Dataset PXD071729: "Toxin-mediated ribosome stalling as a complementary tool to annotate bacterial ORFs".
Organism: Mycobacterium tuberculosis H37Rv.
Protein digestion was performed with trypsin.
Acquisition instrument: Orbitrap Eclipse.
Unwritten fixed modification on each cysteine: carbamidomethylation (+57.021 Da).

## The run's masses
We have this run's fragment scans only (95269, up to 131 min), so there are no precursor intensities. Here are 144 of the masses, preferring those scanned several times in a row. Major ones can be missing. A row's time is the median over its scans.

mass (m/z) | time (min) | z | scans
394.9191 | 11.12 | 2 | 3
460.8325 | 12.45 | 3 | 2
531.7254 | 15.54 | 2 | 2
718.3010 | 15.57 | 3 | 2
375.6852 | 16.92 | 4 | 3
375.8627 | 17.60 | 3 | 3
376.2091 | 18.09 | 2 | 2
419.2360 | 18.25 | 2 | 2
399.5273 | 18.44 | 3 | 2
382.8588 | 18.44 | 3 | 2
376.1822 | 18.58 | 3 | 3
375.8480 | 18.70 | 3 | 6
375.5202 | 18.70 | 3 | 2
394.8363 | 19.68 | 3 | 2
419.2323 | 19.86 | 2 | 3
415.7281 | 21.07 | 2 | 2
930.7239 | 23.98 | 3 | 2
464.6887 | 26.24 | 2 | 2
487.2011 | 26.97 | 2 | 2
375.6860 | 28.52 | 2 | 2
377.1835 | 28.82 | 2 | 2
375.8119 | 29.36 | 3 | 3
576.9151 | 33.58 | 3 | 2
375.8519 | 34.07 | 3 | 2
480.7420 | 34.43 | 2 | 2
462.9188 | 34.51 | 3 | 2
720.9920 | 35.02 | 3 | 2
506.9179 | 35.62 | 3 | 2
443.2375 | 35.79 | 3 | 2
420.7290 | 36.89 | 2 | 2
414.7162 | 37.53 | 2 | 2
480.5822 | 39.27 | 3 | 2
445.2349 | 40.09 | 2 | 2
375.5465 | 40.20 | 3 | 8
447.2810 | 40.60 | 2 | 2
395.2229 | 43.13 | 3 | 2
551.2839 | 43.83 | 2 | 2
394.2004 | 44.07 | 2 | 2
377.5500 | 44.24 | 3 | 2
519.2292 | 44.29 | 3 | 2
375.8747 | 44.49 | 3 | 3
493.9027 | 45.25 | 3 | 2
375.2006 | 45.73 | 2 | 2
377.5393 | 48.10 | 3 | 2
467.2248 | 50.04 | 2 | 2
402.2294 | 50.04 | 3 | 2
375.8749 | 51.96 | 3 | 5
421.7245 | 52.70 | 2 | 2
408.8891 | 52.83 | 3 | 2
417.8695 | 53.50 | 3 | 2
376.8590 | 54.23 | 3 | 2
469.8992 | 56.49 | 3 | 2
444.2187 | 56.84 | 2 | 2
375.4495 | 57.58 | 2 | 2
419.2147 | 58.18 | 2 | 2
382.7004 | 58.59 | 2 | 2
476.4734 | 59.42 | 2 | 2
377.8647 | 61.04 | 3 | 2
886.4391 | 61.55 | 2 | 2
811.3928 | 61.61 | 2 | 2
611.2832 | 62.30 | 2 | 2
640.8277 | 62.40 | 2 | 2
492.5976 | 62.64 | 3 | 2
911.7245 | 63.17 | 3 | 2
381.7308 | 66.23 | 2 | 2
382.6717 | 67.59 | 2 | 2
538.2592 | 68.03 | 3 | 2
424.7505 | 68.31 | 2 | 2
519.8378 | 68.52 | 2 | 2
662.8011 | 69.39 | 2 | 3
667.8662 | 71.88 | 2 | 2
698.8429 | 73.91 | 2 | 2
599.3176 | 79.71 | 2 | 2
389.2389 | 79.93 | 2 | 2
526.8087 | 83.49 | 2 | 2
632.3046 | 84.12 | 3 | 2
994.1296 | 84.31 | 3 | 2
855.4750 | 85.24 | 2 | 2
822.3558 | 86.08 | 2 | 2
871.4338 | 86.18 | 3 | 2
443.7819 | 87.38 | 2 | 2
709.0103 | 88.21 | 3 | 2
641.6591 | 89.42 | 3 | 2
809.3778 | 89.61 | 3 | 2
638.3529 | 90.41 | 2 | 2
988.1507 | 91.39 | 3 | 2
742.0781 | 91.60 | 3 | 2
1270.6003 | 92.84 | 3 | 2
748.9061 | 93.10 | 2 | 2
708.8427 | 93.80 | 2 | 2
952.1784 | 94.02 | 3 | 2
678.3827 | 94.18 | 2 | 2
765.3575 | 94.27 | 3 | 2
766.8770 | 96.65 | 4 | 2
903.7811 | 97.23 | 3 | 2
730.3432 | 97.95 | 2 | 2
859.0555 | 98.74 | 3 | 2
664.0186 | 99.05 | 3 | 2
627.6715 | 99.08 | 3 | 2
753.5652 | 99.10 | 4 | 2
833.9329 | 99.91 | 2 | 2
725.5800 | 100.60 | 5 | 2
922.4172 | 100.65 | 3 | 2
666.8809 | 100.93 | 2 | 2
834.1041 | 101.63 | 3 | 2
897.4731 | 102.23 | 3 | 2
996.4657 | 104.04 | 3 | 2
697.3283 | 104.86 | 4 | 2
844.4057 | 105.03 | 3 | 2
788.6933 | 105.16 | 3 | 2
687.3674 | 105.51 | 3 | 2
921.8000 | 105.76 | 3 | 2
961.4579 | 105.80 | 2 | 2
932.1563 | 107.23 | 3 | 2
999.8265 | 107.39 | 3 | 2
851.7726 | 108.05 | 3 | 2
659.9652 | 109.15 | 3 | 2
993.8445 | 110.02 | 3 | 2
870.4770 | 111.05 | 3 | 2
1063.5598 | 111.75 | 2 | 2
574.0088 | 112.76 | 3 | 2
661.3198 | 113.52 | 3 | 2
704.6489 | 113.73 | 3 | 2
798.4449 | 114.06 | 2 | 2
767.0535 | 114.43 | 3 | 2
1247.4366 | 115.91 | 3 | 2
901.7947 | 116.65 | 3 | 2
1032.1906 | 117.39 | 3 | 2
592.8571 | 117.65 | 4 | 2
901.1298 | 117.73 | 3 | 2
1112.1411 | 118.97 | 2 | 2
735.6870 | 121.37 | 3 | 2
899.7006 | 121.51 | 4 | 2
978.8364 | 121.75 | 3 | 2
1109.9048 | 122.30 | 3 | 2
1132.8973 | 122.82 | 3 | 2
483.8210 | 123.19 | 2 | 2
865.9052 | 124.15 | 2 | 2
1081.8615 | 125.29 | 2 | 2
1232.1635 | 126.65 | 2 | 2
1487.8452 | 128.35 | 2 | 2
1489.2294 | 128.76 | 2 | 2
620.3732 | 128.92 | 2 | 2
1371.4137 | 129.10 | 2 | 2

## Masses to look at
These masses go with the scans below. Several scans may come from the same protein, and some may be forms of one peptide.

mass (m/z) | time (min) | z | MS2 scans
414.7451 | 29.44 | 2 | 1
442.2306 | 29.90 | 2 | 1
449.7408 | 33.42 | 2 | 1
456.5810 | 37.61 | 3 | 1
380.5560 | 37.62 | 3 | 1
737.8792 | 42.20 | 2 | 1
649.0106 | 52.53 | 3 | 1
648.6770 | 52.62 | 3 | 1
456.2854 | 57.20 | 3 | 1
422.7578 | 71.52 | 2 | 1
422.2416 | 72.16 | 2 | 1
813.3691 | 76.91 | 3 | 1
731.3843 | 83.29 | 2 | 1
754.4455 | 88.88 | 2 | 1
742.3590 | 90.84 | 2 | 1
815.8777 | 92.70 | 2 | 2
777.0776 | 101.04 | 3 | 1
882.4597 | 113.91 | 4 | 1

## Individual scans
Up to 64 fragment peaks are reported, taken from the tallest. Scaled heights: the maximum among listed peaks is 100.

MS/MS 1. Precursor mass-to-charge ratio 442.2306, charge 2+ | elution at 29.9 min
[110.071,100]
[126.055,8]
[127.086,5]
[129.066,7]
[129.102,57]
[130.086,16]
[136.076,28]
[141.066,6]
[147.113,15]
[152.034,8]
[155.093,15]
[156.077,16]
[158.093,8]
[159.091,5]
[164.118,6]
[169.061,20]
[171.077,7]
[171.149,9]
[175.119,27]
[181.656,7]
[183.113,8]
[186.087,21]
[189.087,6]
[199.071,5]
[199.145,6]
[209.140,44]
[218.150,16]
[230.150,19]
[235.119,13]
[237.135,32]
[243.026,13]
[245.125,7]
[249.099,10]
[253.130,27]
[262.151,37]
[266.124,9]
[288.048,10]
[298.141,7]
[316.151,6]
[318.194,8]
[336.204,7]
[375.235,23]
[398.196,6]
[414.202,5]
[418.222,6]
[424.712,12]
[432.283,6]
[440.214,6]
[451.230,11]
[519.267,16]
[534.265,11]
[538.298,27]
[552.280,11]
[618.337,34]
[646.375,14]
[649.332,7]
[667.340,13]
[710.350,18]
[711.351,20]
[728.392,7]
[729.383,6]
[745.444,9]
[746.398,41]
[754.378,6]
Peptide matches:
#1 HQVTGWR: secure, 99%
Marked peaks: y1 (175.12); y3 (418.22); y4 (519.27); y5 (618.34); y6 (746.40); b2 (266.12); y1-NH3 (158.09); y6-H2O (728.39); b2-NH3 (249.10); b5-H2O 2+ (253.13); Imm-H (110.07); Imm-W (159.09)
Probable second peptide in the scan: HVVDTLAK/2 at m/z 441.76, with y1 (147.11); y2 (218.15); b2 (237.14); b3 (336.20); y4 (432.28); b4 (451.23); b5 (552.28); y6 (646.38); y7 (745.44)

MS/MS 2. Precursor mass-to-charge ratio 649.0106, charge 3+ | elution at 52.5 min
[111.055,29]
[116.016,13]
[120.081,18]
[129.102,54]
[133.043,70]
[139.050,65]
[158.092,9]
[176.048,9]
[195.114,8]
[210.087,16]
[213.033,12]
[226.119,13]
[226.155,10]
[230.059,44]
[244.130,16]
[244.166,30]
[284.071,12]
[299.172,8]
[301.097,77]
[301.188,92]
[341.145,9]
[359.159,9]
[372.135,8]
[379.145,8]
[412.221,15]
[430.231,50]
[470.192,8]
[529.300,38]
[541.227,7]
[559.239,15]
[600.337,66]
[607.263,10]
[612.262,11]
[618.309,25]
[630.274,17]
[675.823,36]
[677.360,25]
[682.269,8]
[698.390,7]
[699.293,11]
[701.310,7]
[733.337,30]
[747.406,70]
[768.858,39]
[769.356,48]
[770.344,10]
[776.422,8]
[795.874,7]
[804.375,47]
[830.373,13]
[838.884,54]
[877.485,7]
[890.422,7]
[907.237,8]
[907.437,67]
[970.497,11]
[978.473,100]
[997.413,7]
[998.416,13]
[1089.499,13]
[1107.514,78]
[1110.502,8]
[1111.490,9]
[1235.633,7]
Peptide matches:
#1 IAERLDQSGPTVSQTVSR selected as M+1: favoured, 70%
Marked peaks: y6 (677.36); y7 (776.42); y8 (877.49); b6 (698.39); b9 (970.50); y1-NH3 (158.09); y8-H2O 2+ (430.23)

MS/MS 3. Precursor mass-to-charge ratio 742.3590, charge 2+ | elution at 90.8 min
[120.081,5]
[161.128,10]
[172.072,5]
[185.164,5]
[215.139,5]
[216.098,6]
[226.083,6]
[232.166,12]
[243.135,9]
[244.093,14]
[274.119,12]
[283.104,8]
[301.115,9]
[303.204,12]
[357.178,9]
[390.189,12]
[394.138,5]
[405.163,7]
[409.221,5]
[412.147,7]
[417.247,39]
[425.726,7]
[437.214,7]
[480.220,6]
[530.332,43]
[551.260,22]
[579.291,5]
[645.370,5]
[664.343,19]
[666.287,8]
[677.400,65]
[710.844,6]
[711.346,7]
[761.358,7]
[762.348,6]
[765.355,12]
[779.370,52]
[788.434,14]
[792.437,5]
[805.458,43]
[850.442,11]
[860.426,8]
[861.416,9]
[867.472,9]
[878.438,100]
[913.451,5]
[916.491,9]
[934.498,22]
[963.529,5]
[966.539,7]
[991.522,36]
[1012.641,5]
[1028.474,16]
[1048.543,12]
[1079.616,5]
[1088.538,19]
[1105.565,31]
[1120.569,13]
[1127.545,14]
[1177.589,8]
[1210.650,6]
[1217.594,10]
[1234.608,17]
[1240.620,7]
Peptide matches:
#1 NELVDTTEMYLR: probable, 90%
Marked peaks: y5 (711.35); y7 (913.45); y8 (1028.47); y9 (1127.55); y10 (1240.62); b2 (244.09); b3 (357.18); b2-H2O (226.08); a2 (216.10)
Probable second peptide in the scan: SWMLVAHVDQVAK/2 at m/z 742.39, with b2 (274.12); b3 (405.16); y8 (867.47); y9 (966.54); y10 (1079.62)

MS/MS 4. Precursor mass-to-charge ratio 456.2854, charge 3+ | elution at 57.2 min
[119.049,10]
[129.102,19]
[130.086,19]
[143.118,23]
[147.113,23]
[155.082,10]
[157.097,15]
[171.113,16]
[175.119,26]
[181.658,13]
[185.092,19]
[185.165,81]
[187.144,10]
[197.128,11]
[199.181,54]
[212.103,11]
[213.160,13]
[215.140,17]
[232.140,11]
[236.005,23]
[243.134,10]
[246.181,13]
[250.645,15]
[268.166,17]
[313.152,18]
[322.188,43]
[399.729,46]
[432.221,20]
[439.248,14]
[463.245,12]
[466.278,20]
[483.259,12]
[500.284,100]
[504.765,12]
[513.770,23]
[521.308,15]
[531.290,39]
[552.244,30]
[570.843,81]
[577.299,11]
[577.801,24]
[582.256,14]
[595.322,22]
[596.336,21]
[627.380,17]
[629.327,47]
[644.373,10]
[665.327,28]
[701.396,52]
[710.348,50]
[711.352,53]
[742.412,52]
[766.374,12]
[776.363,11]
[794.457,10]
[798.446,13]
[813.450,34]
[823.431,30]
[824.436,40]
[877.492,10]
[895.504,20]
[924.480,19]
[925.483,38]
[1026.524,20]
Peptide matches:
#1 LIVGRPVSPTTVK: probable, 90%
Marked peaks: y1 (147.11); y2 (246.18); y10 2+ (521.31); y11 2+ (570.84); y12 2+ (627.38); y1-H2O (129.10); y1-NH3 (130.09); a2 (199.18)
Probable second peptide in the scan: LPGIVAEGR/2 at m/z 456.27, with y1 (175.12); y2 (232.14); b3 (268.17); y4 (432.22); y5 (531.29); y6 (644.37); y7 (701.40); y8 (798.45)

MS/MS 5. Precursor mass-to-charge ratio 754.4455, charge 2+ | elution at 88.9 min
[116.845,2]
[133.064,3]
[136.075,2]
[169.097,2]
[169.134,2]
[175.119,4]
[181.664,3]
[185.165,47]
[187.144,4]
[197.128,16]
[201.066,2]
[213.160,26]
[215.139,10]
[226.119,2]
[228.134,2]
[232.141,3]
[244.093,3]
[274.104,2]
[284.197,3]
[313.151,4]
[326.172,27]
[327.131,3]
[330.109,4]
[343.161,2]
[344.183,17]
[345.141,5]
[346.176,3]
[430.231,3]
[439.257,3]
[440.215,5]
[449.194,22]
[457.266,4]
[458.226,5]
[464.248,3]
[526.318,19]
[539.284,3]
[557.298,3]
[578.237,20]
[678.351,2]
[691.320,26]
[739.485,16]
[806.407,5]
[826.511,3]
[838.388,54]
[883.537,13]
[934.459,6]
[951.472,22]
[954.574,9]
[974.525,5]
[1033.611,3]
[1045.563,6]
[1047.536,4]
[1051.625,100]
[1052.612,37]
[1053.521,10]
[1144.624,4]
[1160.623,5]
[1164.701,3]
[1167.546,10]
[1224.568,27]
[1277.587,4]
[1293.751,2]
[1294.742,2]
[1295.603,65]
Peptide matches:
#1 LTELPAGSPVAVVVR: secure, 99%
Marked peaks: y1 (175.12); y7 (739.49); y8 (826.51); y9 (883.54); y10 (954.57); y11 (1051.63); y11 2+ (526.32); y12 (1164.70); y13 (1293.75); b2 (215.14); b3 (344.18); b4 (457.27); y11-H2O (1033.61); b2-H2O (197.13); b3-H2O (326.17); b4-H2O (439.26); a2 (187.14); int. PAG (226.12); int. PAGS (313.15)
Probable second peptide in the scan: LVAGDTLFLEGCGR/2 at m/z 754.38, with b2 (213.16); y2 (232.14); b3 (284.20); y4 (449.19); y5 (578.24); y6 (691.32); y7 (838.39); y8 (951.47); y10 (1167.55); y11 (1224.57); y12 (1295.60)

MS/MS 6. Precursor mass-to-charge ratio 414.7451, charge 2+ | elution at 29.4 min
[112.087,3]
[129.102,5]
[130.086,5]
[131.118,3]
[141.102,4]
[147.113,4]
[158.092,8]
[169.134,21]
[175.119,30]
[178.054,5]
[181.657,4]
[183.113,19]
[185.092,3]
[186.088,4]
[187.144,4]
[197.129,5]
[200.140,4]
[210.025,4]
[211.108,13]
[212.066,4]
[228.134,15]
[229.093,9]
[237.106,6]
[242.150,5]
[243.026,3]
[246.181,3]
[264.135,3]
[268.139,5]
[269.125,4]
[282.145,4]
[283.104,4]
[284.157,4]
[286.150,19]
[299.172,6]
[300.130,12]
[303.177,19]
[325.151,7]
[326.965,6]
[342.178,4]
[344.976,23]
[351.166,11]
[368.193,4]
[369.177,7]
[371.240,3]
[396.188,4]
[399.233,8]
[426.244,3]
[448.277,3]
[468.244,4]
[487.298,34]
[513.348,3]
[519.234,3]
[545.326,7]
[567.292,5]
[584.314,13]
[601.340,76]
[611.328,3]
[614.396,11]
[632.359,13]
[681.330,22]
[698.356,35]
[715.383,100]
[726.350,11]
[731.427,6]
Peptide matches:
#1 PVSPTTVK: probable, 85%
Marked peaks: y1 (147.11); y2 (246.18); y4 (448.28); y5 (545.33); y6 (632.36); y7 (731.43); b2 (197.13); b3 (284.16); y1-H2O (129.10); y1-NH3 (130.09); a2 (169.13)

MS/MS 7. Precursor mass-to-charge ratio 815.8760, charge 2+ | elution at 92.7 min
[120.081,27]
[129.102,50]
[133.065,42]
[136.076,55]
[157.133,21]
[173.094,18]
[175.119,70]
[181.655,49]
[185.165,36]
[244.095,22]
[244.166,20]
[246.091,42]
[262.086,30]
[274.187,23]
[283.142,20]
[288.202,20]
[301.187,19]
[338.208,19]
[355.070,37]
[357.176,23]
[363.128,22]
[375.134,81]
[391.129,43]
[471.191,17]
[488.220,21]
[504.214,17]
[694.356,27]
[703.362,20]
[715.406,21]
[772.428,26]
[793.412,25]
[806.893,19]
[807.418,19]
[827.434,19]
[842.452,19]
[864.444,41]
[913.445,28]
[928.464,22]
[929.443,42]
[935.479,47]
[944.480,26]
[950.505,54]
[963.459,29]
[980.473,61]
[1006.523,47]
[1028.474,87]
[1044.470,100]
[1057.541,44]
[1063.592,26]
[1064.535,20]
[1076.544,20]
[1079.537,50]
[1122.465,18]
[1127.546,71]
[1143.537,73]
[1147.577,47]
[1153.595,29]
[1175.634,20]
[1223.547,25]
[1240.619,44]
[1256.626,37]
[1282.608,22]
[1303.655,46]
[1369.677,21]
Peptide matches:
#1 MNELVDTTEM(+15.99)YLR: probable, 85%
#2 M(+15.99)NELVDTTEMYLR: outside chance, 15%
The peaks do not settle the modification site.
Marked peaks (top candidate): y1 (175.12); y2 (288.20); y7 (929.44); y8 (1044.47); y9 (1143.54); y10 (1256.63); b2 (246.09); b3 (375.13); b4 (488.22); y8-CH4SO (980.47); y9-CH4SO (1079.54); b4-NH3 (471.19); int. NEL (357.18); Imm-Y (136.08)

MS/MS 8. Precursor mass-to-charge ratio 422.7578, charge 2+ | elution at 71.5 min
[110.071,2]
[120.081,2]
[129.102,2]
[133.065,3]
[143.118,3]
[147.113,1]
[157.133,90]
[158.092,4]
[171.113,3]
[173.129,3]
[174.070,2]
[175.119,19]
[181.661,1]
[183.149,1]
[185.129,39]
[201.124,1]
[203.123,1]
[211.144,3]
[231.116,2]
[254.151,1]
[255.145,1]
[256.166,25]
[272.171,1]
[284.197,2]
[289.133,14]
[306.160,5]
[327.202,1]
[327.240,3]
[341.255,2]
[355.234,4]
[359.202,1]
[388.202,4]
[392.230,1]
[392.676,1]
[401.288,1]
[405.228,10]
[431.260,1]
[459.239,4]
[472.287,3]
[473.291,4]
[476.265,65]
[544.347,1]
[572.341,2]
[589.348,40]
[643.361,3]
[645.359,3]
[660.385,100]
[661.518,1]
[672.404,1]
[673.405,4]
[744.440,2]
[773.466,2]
Peptide matches:
#1 ALAIAVMR: secure, 99%
Marked peaks: y1 (175.12); y2 (306.16); y3 (405.23); y4 (476.27); y5 (589.35); y6 (660.39); y7 (773.47); b2 (185.13); b3 (256.17); y1-NH3 (158.09); y2-NH3 (289.13); y3-NH3 (388.20); y4-NH3 (459.24); y6-NH3 (643.36); a2 (157.13); int. AV-CO (143.12); int. AV (171.11); int. VM-CO (203.12); int. VM (231.12); int. IAV (284.20); int. AIAV (355.23)

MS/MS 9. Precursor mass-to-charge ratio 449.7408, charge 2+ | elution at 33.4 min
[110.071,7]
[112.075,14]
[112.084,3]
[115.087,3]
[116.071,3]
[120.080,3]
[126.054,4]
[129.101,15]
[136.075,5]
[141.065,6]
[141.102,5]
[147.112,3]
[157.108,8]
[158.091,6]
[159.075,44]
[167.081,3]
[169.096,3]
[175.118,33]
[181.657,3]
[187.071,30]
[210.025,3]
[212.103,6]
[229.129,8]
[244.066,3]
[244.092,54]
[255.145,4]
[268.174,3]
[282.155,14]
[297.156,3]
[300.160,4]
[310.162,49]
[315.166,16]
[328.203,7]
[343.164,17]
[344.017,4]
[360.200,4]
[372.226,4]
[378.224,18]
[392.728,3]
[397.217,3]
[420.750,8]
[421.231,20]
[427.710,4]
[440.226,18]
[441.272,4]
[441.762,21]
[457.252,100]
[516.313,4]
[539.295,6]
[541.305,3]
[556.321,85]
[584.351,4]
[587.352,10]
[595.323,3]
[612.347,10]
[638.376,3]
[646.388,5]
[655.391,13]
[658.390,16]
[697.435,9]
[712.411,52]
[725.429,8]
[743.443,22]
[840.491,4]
Peptide matches:
#1 DAGVVPNAR: secure, 99%
Marked peaks: y1 (175.12); y3 (360.20); y4 (457.25); y4 2+ (229.13); y5 (556.32); y6 (655.39); y6 2+ (328.20); y7 (712.41); b2 (187.07); b3 (244.09); b4 (343.16); y1-H2O (157.11); y1-NH3 (158.09); y4-NH3 (440.23); y5-NH3 (539.30); a2 (159.08); a4 (315.17); int. PN (212.10)

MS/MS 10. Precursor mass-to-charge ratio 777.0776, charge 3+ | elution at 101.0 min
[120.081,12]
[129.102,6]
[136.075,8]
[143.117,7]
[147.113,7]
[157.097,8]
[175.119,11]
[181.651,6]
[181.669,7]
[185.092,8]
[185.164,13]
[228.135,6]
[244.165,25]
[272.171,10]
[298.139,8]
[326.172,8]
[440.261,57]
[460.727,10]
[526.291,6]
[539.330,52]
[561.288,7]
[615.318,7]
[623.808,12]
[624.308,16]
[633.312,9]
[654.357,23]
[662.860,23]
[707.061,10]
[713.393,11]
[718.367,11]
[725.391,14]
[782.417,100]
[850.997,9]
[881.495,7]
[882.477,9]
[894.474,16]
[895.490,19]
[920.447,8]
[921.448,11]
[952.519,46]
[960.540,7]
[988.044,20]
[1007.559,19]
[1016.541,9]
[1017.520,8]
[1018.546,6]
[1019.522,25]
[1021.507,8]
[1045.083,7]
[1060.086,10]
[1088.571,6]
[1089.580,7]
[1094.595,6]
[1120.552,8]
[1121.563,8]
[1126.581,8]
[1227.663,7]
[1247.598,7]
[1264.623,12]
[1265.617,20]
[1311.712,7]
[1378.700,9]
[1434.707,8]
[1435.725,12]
Peptide matches:
#1 SPIDLADHAVTSGLGLGADVPAPR: secure, 99%
Marked peaks: y1 (175.12); y2 (272.17); y4 (440.26); y5 (539.33); y6 (654.36); y7 (725.39); y8 (782.42); y9 (895.49); y10 (952.52); y21 2+ (1016.54); b2 (185.09); b5 (526.29); b9 (920.45); b9 2+ (460.73); b10 (1019.52); b11 (1120.55); b13 (1264.62); b15 (1434.71); b13-H2O 2+ (623.81); a2 (157.10); int. GLG (228.14); int. PID (326.17); b13-H2O 2+ 13C (624.31); b11 13C (1121.56)

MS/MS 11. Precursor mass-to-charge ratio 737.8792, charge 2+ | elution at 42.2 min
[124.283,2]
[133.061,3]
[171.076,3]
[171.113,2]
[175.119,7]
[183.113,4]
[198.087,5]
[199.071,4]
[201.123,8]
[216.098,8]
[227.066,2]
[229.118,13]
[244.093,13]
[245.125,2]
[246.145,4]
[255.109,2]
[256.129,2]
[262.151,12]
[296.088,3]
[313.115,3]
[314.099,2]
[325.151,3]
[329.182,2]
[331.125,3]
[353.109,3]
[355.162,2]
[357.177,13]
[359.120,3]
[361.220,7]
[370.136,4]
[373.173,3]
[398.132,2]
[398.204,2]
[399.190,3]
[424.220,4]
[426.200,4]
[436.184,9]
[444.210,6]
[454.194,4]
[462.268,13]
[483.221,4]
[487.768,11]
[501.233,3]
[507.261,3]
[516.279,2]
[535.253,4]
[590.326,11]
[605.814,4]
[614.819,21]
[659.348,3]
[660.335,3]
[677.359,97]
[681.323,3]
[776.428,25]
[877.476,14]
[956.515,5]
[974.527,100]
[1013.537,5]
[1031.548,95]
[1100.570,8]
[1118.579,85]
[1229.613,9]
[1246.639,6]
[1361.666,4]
Peptide matches:
#1 LDQSGPTVSQTVSR: secure, 99%
Marked peaks: y1 (175.12); y2 (262.15); y3 (361.22); y4 (462.27); y5 (590.33); y6 (677.36); y7 (776.43); y8 (877.48); y9 (974.53); y9 2+ (487.77); y10 (1031.55); y10 2+ (516.28); y11 (1118.58); y12 (1246.64); y13 (1361.67); b2 (229.12); b3 (357.18); b4 (444.21); b5 (501.23); y2-NH3 (245.13); y6-H2O (659.35); y6-NH3 (660.34); y9-H2O (956.52); y10-H2O (1013.54); y11-H2O (1100.57); y12-NH3 (1229.61); y12-H2O 2+ (614.82); b4-H2O (426.20); b5-H2O (483.22); b7-H2O (681.32); a2 (201.12); a3 (329.18); int. QS-H2O (198.09); int. QS (216.10); int. DQ (244.09); int. GPT (256.13); int. DQS-H2O (313.12); int. DQS (331.13)

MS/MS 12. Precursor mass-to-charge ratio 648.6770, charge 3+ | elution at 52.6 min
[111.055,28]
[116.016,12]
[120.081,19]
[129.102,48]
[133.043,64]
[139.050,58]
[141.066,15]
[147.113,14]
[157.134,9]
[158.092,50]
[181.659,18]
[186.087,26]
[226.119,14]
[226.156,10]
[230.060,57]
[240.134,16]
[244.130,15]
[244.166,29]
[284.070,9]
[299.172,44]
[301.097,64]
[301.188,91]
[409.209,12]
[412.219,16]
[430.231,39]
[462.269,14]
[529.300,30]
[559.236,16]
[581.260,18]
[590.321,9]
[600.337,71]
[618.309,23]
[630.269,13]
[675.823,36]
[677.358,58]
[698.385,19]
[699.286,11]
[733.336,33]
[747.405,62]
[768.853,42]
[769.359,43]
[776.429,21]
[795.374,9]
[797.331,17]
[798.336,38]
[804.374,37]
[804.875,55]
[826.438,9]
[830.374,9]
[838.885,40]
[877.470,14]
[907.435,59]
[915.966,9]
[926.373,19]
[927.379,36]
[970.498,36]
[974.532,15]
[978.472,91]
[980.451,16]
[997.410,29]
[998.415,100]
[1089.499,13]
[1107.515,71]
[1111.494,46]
Relative to scan 11, the neutral mass is about 469.27 Da heavier. Shared peaks include that scan's y4, y5, y6, y7, y8 and y9. Moved by the same mass: that scan's b2 to 698.39 (b6 here), b3 to 826.44 (b7 here), b5 to 970.50 (b9 here).
Peptide matches:
#1 IAERLDQSGPTVSQTVSR: probable, 90%
Marked peaks: y4 (462.27); y5 (590.32); y6 (677.36); y7 (776.43); y8 (877.47); y9 (974.53); y17 2+ (915.97); b6 (698.39); b7 (826.44); b9 (970.50); y1-NH3 (158.09); y8-H2O 2+ (430.23); a2 (157.13)
Probable second peptide in the scan: NALAETDGDFDK/2 at m/z 648.29, with y1 (147.11); b2 (186.09); b3 (299.17); y3 (409.21); y5 (581.26); y7 (797.33); y8 (926.37); y9 (997.41)

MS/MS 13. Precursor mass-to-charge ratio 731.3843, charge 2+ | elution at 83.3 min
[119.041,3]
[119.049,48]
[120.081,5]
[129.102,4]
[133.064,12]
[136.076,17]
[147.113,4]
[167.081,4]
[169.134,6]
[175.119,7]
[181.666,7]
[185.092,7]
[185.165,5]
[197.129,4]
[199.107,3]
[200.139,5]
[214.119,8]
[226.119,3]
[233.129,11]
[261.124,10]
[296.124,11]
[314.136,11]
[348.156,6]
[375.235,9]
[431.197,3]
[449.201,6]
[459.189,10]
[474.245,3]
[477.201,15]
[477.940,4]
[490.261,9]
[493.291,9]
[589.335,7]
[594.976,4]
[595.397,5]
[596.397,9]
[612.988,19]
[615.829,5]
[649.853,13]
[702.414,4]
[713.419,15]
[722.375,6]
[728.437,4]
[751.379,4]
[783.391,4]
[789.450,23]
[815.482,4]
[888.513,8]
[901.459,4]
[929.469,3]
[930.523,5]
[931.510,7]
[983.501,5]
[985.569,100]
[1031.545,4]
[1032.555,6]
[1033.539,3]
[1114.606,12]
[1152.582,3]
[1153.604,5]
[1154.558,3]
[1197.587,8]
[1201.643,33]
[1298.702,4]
Peptide matches:
#1 YPSEPVSLVDVTR: secure, 99%
Marked peaks: y1 (175.12); y3 (375.24); y4 (490.26); y5 (589.34); y6 (702.41); y7 (789.45); y8 (888.51); y9 (985.57); y9 2+ (493.29); y10 (1114.61); y11 (1201.64); y12 (1298.70); y12 2+ (649.85); b2 (261.12); b3 (348.16); b4 (477.20); b4-H2O (459.19); a2 (233.13); a4 (449.20); precursor-H2O 2+ (722.38); int. PS-H2O (167.08); int. PV-CO (169.13); int. PS (185.09); int. PV (197.13); int. PSE-H2O (296.12); int. PSE (314.14); Imm-Y (136.08)

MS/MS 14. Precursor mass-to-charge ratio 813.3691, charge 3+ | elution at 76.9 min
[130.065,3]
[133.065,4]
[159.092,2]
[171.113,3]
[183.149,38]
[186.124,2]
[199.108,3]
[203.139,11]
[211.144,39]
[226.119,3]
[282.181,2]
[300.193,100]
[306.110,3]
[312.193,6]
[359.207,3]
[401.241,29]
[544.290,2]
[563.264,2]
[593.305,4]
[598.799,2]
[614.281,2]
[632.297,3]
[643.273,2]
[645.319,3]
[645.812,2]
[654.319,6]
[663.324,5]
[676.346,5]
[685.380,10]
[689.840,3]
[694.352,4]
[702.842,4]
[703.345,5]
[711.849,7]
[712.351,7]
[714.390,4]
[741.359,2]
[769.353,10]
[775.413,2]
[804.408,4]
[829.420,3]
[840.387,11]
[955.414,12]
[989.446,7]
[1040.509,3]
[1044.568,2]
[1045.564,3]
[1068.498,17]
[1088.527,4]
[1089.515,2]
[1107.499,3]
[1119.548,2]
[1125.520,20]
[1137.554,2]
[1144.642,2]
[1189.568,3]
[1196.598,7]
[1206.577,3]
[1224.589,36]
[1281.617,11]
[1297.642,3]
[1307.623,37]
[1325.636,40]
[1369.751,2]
Peptide matches:
#1 MVQNTSTDANWTVCDGLNAPSR selected as M+1: favoured, 75%
Marked peaks: y3 (359.21); y5 (544.29); y7 (714.39); y8 (829.42); y9 (989.45); y10 (1088.53); y11 (1189.57); y21 3+ (769.35); Imm-W (159.09)

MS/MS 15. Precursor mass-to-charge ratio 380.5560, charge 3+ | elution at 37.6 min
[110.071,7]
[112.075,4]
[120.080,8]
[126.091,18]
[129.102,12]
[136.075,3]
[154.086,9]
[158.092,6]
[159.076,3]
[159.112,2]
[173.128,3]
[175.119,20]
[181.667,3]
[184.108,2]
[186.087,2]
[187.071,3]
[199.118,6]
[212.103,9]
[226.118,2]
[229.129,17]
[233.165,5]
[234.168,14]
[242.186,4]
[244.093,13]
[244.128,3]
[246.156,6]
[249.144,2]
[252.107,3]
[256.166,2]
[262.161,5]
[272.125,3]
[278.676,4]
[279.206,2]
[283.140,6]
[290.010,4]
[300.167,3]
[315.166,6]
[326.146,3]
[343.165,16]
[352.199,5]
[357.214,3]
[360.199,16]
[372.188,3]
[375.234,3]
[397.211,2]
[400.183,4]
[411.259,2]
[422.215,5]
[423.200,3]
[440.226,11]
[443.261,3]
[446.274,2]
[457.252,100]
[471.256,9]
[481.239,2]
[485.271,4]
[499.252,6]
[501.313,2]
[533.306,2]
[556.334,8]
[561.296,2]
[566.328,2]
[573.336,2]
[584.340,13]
Compared with scan 9, the neutral mass is about 241.18 Da heavier. Recurring here: scan 9's y1, y3, y4 and y4 2+. Moved by the same mass: that scan's b3 to 485.27 (b5 here), b4 to 584.34 (b6 here).
Peptide matches:
#1 LKDAGVVPNAR: secure, 99%
Marked peaks: y1 (175.12); y2 (246.16); y3 (360.20); y4 (457.25); y4 2+ (229.13); b2 (242.19); b3 (357.21); b5 (485.27); b6 (584.34); y1-NH3 (158.09); y4-NH3 (440.23); b6-H2O (566.33); int. DA-CO (159.08); int. PN-CO (184.11); int. NA (186.09); int. DA (187.07); int. PN (212.10); int. DAG (244.09); int. KD (244.13); int. GVV (256.17); int. PNA (283.14); int. KDA (315.17); int. KDAG (372.19)
Probable second peptide in the scan: HNLGVSSATVR/3 at m/z 380.88, with b2 (252.11); y3 (375.23); b4 (422.22); y4 (446.27); y5 (533.31)

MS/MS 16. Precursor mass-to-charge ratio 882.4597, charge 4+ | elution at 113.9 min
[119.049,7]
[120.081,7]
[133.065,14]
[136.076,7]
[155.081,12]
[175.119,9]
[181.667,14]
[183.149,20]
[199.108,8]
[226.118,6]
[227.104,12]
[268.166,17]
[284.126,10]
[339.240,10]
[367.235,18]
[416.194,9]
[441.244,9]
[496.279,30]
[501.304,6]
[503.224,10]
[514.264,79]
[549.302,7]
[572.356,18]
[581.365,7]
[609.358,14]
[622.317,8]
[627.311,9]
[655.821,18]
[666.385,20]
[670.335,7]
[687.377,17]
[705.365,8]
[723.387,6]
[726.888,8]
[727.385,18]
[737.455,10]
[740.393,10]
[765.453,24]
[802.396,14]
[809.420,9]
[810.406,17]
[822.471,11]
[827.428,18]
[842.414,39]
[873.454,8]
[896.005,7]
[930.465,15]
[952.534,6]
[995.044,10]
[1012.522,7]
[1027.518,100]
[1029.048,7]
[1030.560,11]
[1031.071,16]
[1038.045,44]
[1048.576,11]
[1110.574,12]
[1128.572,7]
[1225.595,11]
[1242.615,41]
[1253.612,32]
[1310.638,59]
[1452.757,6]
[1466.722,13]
Peptide matches:
#1 VLNNPTTSPFGNPIPGLVELGVGPEPGADDANLVR: secure, 99%
Marked peaks: y1 (175.12); y5 (572.36); y6 (687.38); y7 (802.40); y8 (873.45); y9 (930.47); y10 (1027.52); y10 2+ (514.26); y12 (1253.61); y12 2+ (627.31); y13 (1310.64); y13 2+ (655.82); y14 2+ (705.37); y15 (1466.72); y21 2+ (1038.05); b4 (441.24); b7 (740.39); b8 (827.43); b11 (1128.57); b12 (1242.62); b14 (1452.76); y21-H2O 2+ (1029.05); b6-NH3 (622.32); b8-H2O (809.42); b8-NH3 (810.41); b11-H2O (1110.57); b12-NH3 (1225.60); int. PG (155.08); int. PT (199.11); int. PGA (226.12); int. PE (227.10); int. IPG (268.17); int. GPE (284.13); int. PGLV (367.24); int. PFGN (416.19); int. PGLVE (496.28); int. PGLVEL (609.36); Imm-F (120.08)

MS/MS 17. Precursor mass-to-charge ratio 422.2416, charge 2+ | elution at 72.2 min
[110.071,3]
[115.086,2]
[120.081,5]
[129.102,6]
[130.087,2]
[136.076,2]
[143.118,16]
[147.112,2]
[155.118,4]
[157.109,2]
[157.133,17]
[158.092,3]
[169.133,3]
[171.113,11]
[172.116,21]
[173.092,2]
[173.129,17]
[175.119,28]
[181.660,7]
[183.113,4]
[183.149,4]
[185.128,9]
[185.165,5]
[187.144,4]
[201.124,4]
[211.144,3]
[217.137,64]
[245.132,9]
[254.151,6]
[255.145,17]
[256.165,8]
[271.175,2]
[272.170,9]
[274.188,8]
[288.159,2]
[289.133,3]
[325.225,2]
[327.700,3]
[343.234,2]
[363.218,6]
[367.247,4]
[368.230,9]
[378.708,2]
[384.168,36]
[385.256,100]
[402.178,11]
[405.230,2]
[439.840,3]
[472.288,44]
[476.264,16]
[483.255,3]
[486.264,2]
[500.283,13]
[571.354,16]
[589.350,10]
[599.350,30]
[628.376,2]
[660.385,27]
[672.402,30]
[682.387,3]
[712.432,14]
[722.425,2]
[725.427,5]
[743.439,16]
Peptide matches:
#1 MLVDPLR: secure, 99%
Marked peaks: y1 (175.12); y3 (385.26); y4 (500.28); y5 (599.35); y6 (712.43); b2 (245.13); y1-H2O (157.11); y1-NH3 (158.09); y2-NH3 (271.18); y3-H2O (367.25); y3-NH3 (368.23); y4-NH3 (483.26); a2 (217.14)
Probable second peptide in the scan: VATVSLPR/2 at m/z 421.76, with b2 (171.11); y2 (272.17); y4 (472.29); y5 (571.35); y6 (672.40); y7 (743.44)

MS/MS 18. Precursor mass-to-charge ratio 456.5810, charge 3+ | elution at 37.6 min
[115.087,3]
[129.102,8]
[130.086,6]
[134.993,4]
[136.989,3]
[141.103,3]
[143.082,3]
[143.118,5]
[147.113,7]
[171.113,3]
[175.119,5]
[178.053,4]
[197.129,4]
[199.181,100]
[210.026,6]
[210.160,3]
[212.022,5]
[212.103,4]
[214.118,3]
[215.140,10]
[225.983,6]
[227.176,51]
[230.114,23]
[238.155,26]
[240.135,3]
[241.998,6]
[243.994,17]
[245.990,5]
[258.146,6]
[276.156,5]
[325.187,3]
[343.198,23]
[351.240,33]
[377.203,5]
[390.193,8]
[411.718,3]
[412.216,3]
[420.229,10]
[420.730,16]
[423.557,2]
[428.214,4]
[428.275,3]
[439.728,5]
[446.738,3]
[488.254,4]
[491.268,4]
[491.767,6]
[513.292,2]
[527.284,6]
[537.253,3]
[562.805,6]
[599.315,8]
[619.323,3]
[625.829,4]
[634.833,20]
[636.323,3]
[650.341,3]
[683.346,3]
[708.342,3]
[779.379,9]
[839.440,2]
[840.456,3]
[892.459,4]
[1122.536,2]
Peptide matches:
#1 VAGDRHLELTEK: probable, 90%
Marked peaks: y1 (147.11); y2 (276.16); y3 (377.20); y8 2+ (513.29); y10 2+ (599.32); y11 2+ (634.83); y11 3+ (423.56); b2 (171.11); b6 (636.32); b8 2+ (439.73); y1-H2O (129.10); y1-NH3 (130.09); y2-H2O (258.15); y11-H2O 2+ (625.83); a2 (143.12)

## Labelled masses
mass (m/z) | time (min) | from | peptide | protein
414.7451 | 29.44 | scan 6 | PVSPTTVK | eccB3
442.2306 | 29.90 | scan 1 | HQVTGWR | eccB3
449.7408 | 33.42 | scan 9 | DAGVVPNAR | ideR
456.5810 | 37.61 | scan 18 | VAGDRHLELTEK | ideR
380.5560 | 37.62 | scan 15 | LKDAGVVPNAR | ideR
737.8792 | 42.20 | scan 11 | LDQSGPTVSQTVSR | ideR
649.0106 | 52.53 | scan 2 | IAERLDQSGPTVSQTVSR selected as M+1 (uncertain) | ideR, if the peptide is right
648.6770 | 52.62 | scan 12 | IAERLDQSGPTVSQTVSR | ideR
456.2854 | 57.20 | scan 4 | LIVGRPVSPTTVK | eccB3
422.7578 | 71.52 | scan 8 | ALAIAVMR | ideR
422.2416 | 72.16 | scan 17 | MLVDPLR | eccB3
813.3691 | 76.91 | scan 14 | MVQNTSTDANWTVCDGLNAPSR selected as M+1 (uncertain) | eccB3, if the peptide is right
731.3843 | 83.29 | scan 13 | YPSEPVSLVDVTR | eccB3
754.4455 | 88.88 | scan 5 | LTELPAGSPVAVVVR | ideR
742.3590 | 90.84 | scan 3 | NELVDTTEMYLR | ideR
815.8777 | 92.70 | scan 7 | MNELVDTTEM(+15.99)YLR (site uncertain) | ideR
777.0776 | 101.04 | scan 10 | SPIDLADHAVTSGLGLGADVPAPR | eccB3
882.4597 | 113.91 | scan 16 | VLNNPTTSPFGNPIPGLVELGVGPEPGADDANLVR | ideR

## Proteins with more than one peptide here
- Scans 1, 4, 6, 10, 13 and 17: 6 peptides of ESX-3 secretion system ATPase EccB3 (eccB3, P9WNR3). These scans cover residues 40-46, 63-69, 134-146, 237-260 and 370-382 of its 538 residues. Scan 14 may belong here too.
- Scans 3, 5, 7, 8, 9, 11, 12, 15, 16 and 18: 10 peptides of Iron-dependent repressor IdeR (ideR, P9WMH1). These scans cover residues 1-13, 30-47, 56-67, 70-77, 119-168 and 184-194 of its 230 residues. Scan 2 may belong here too.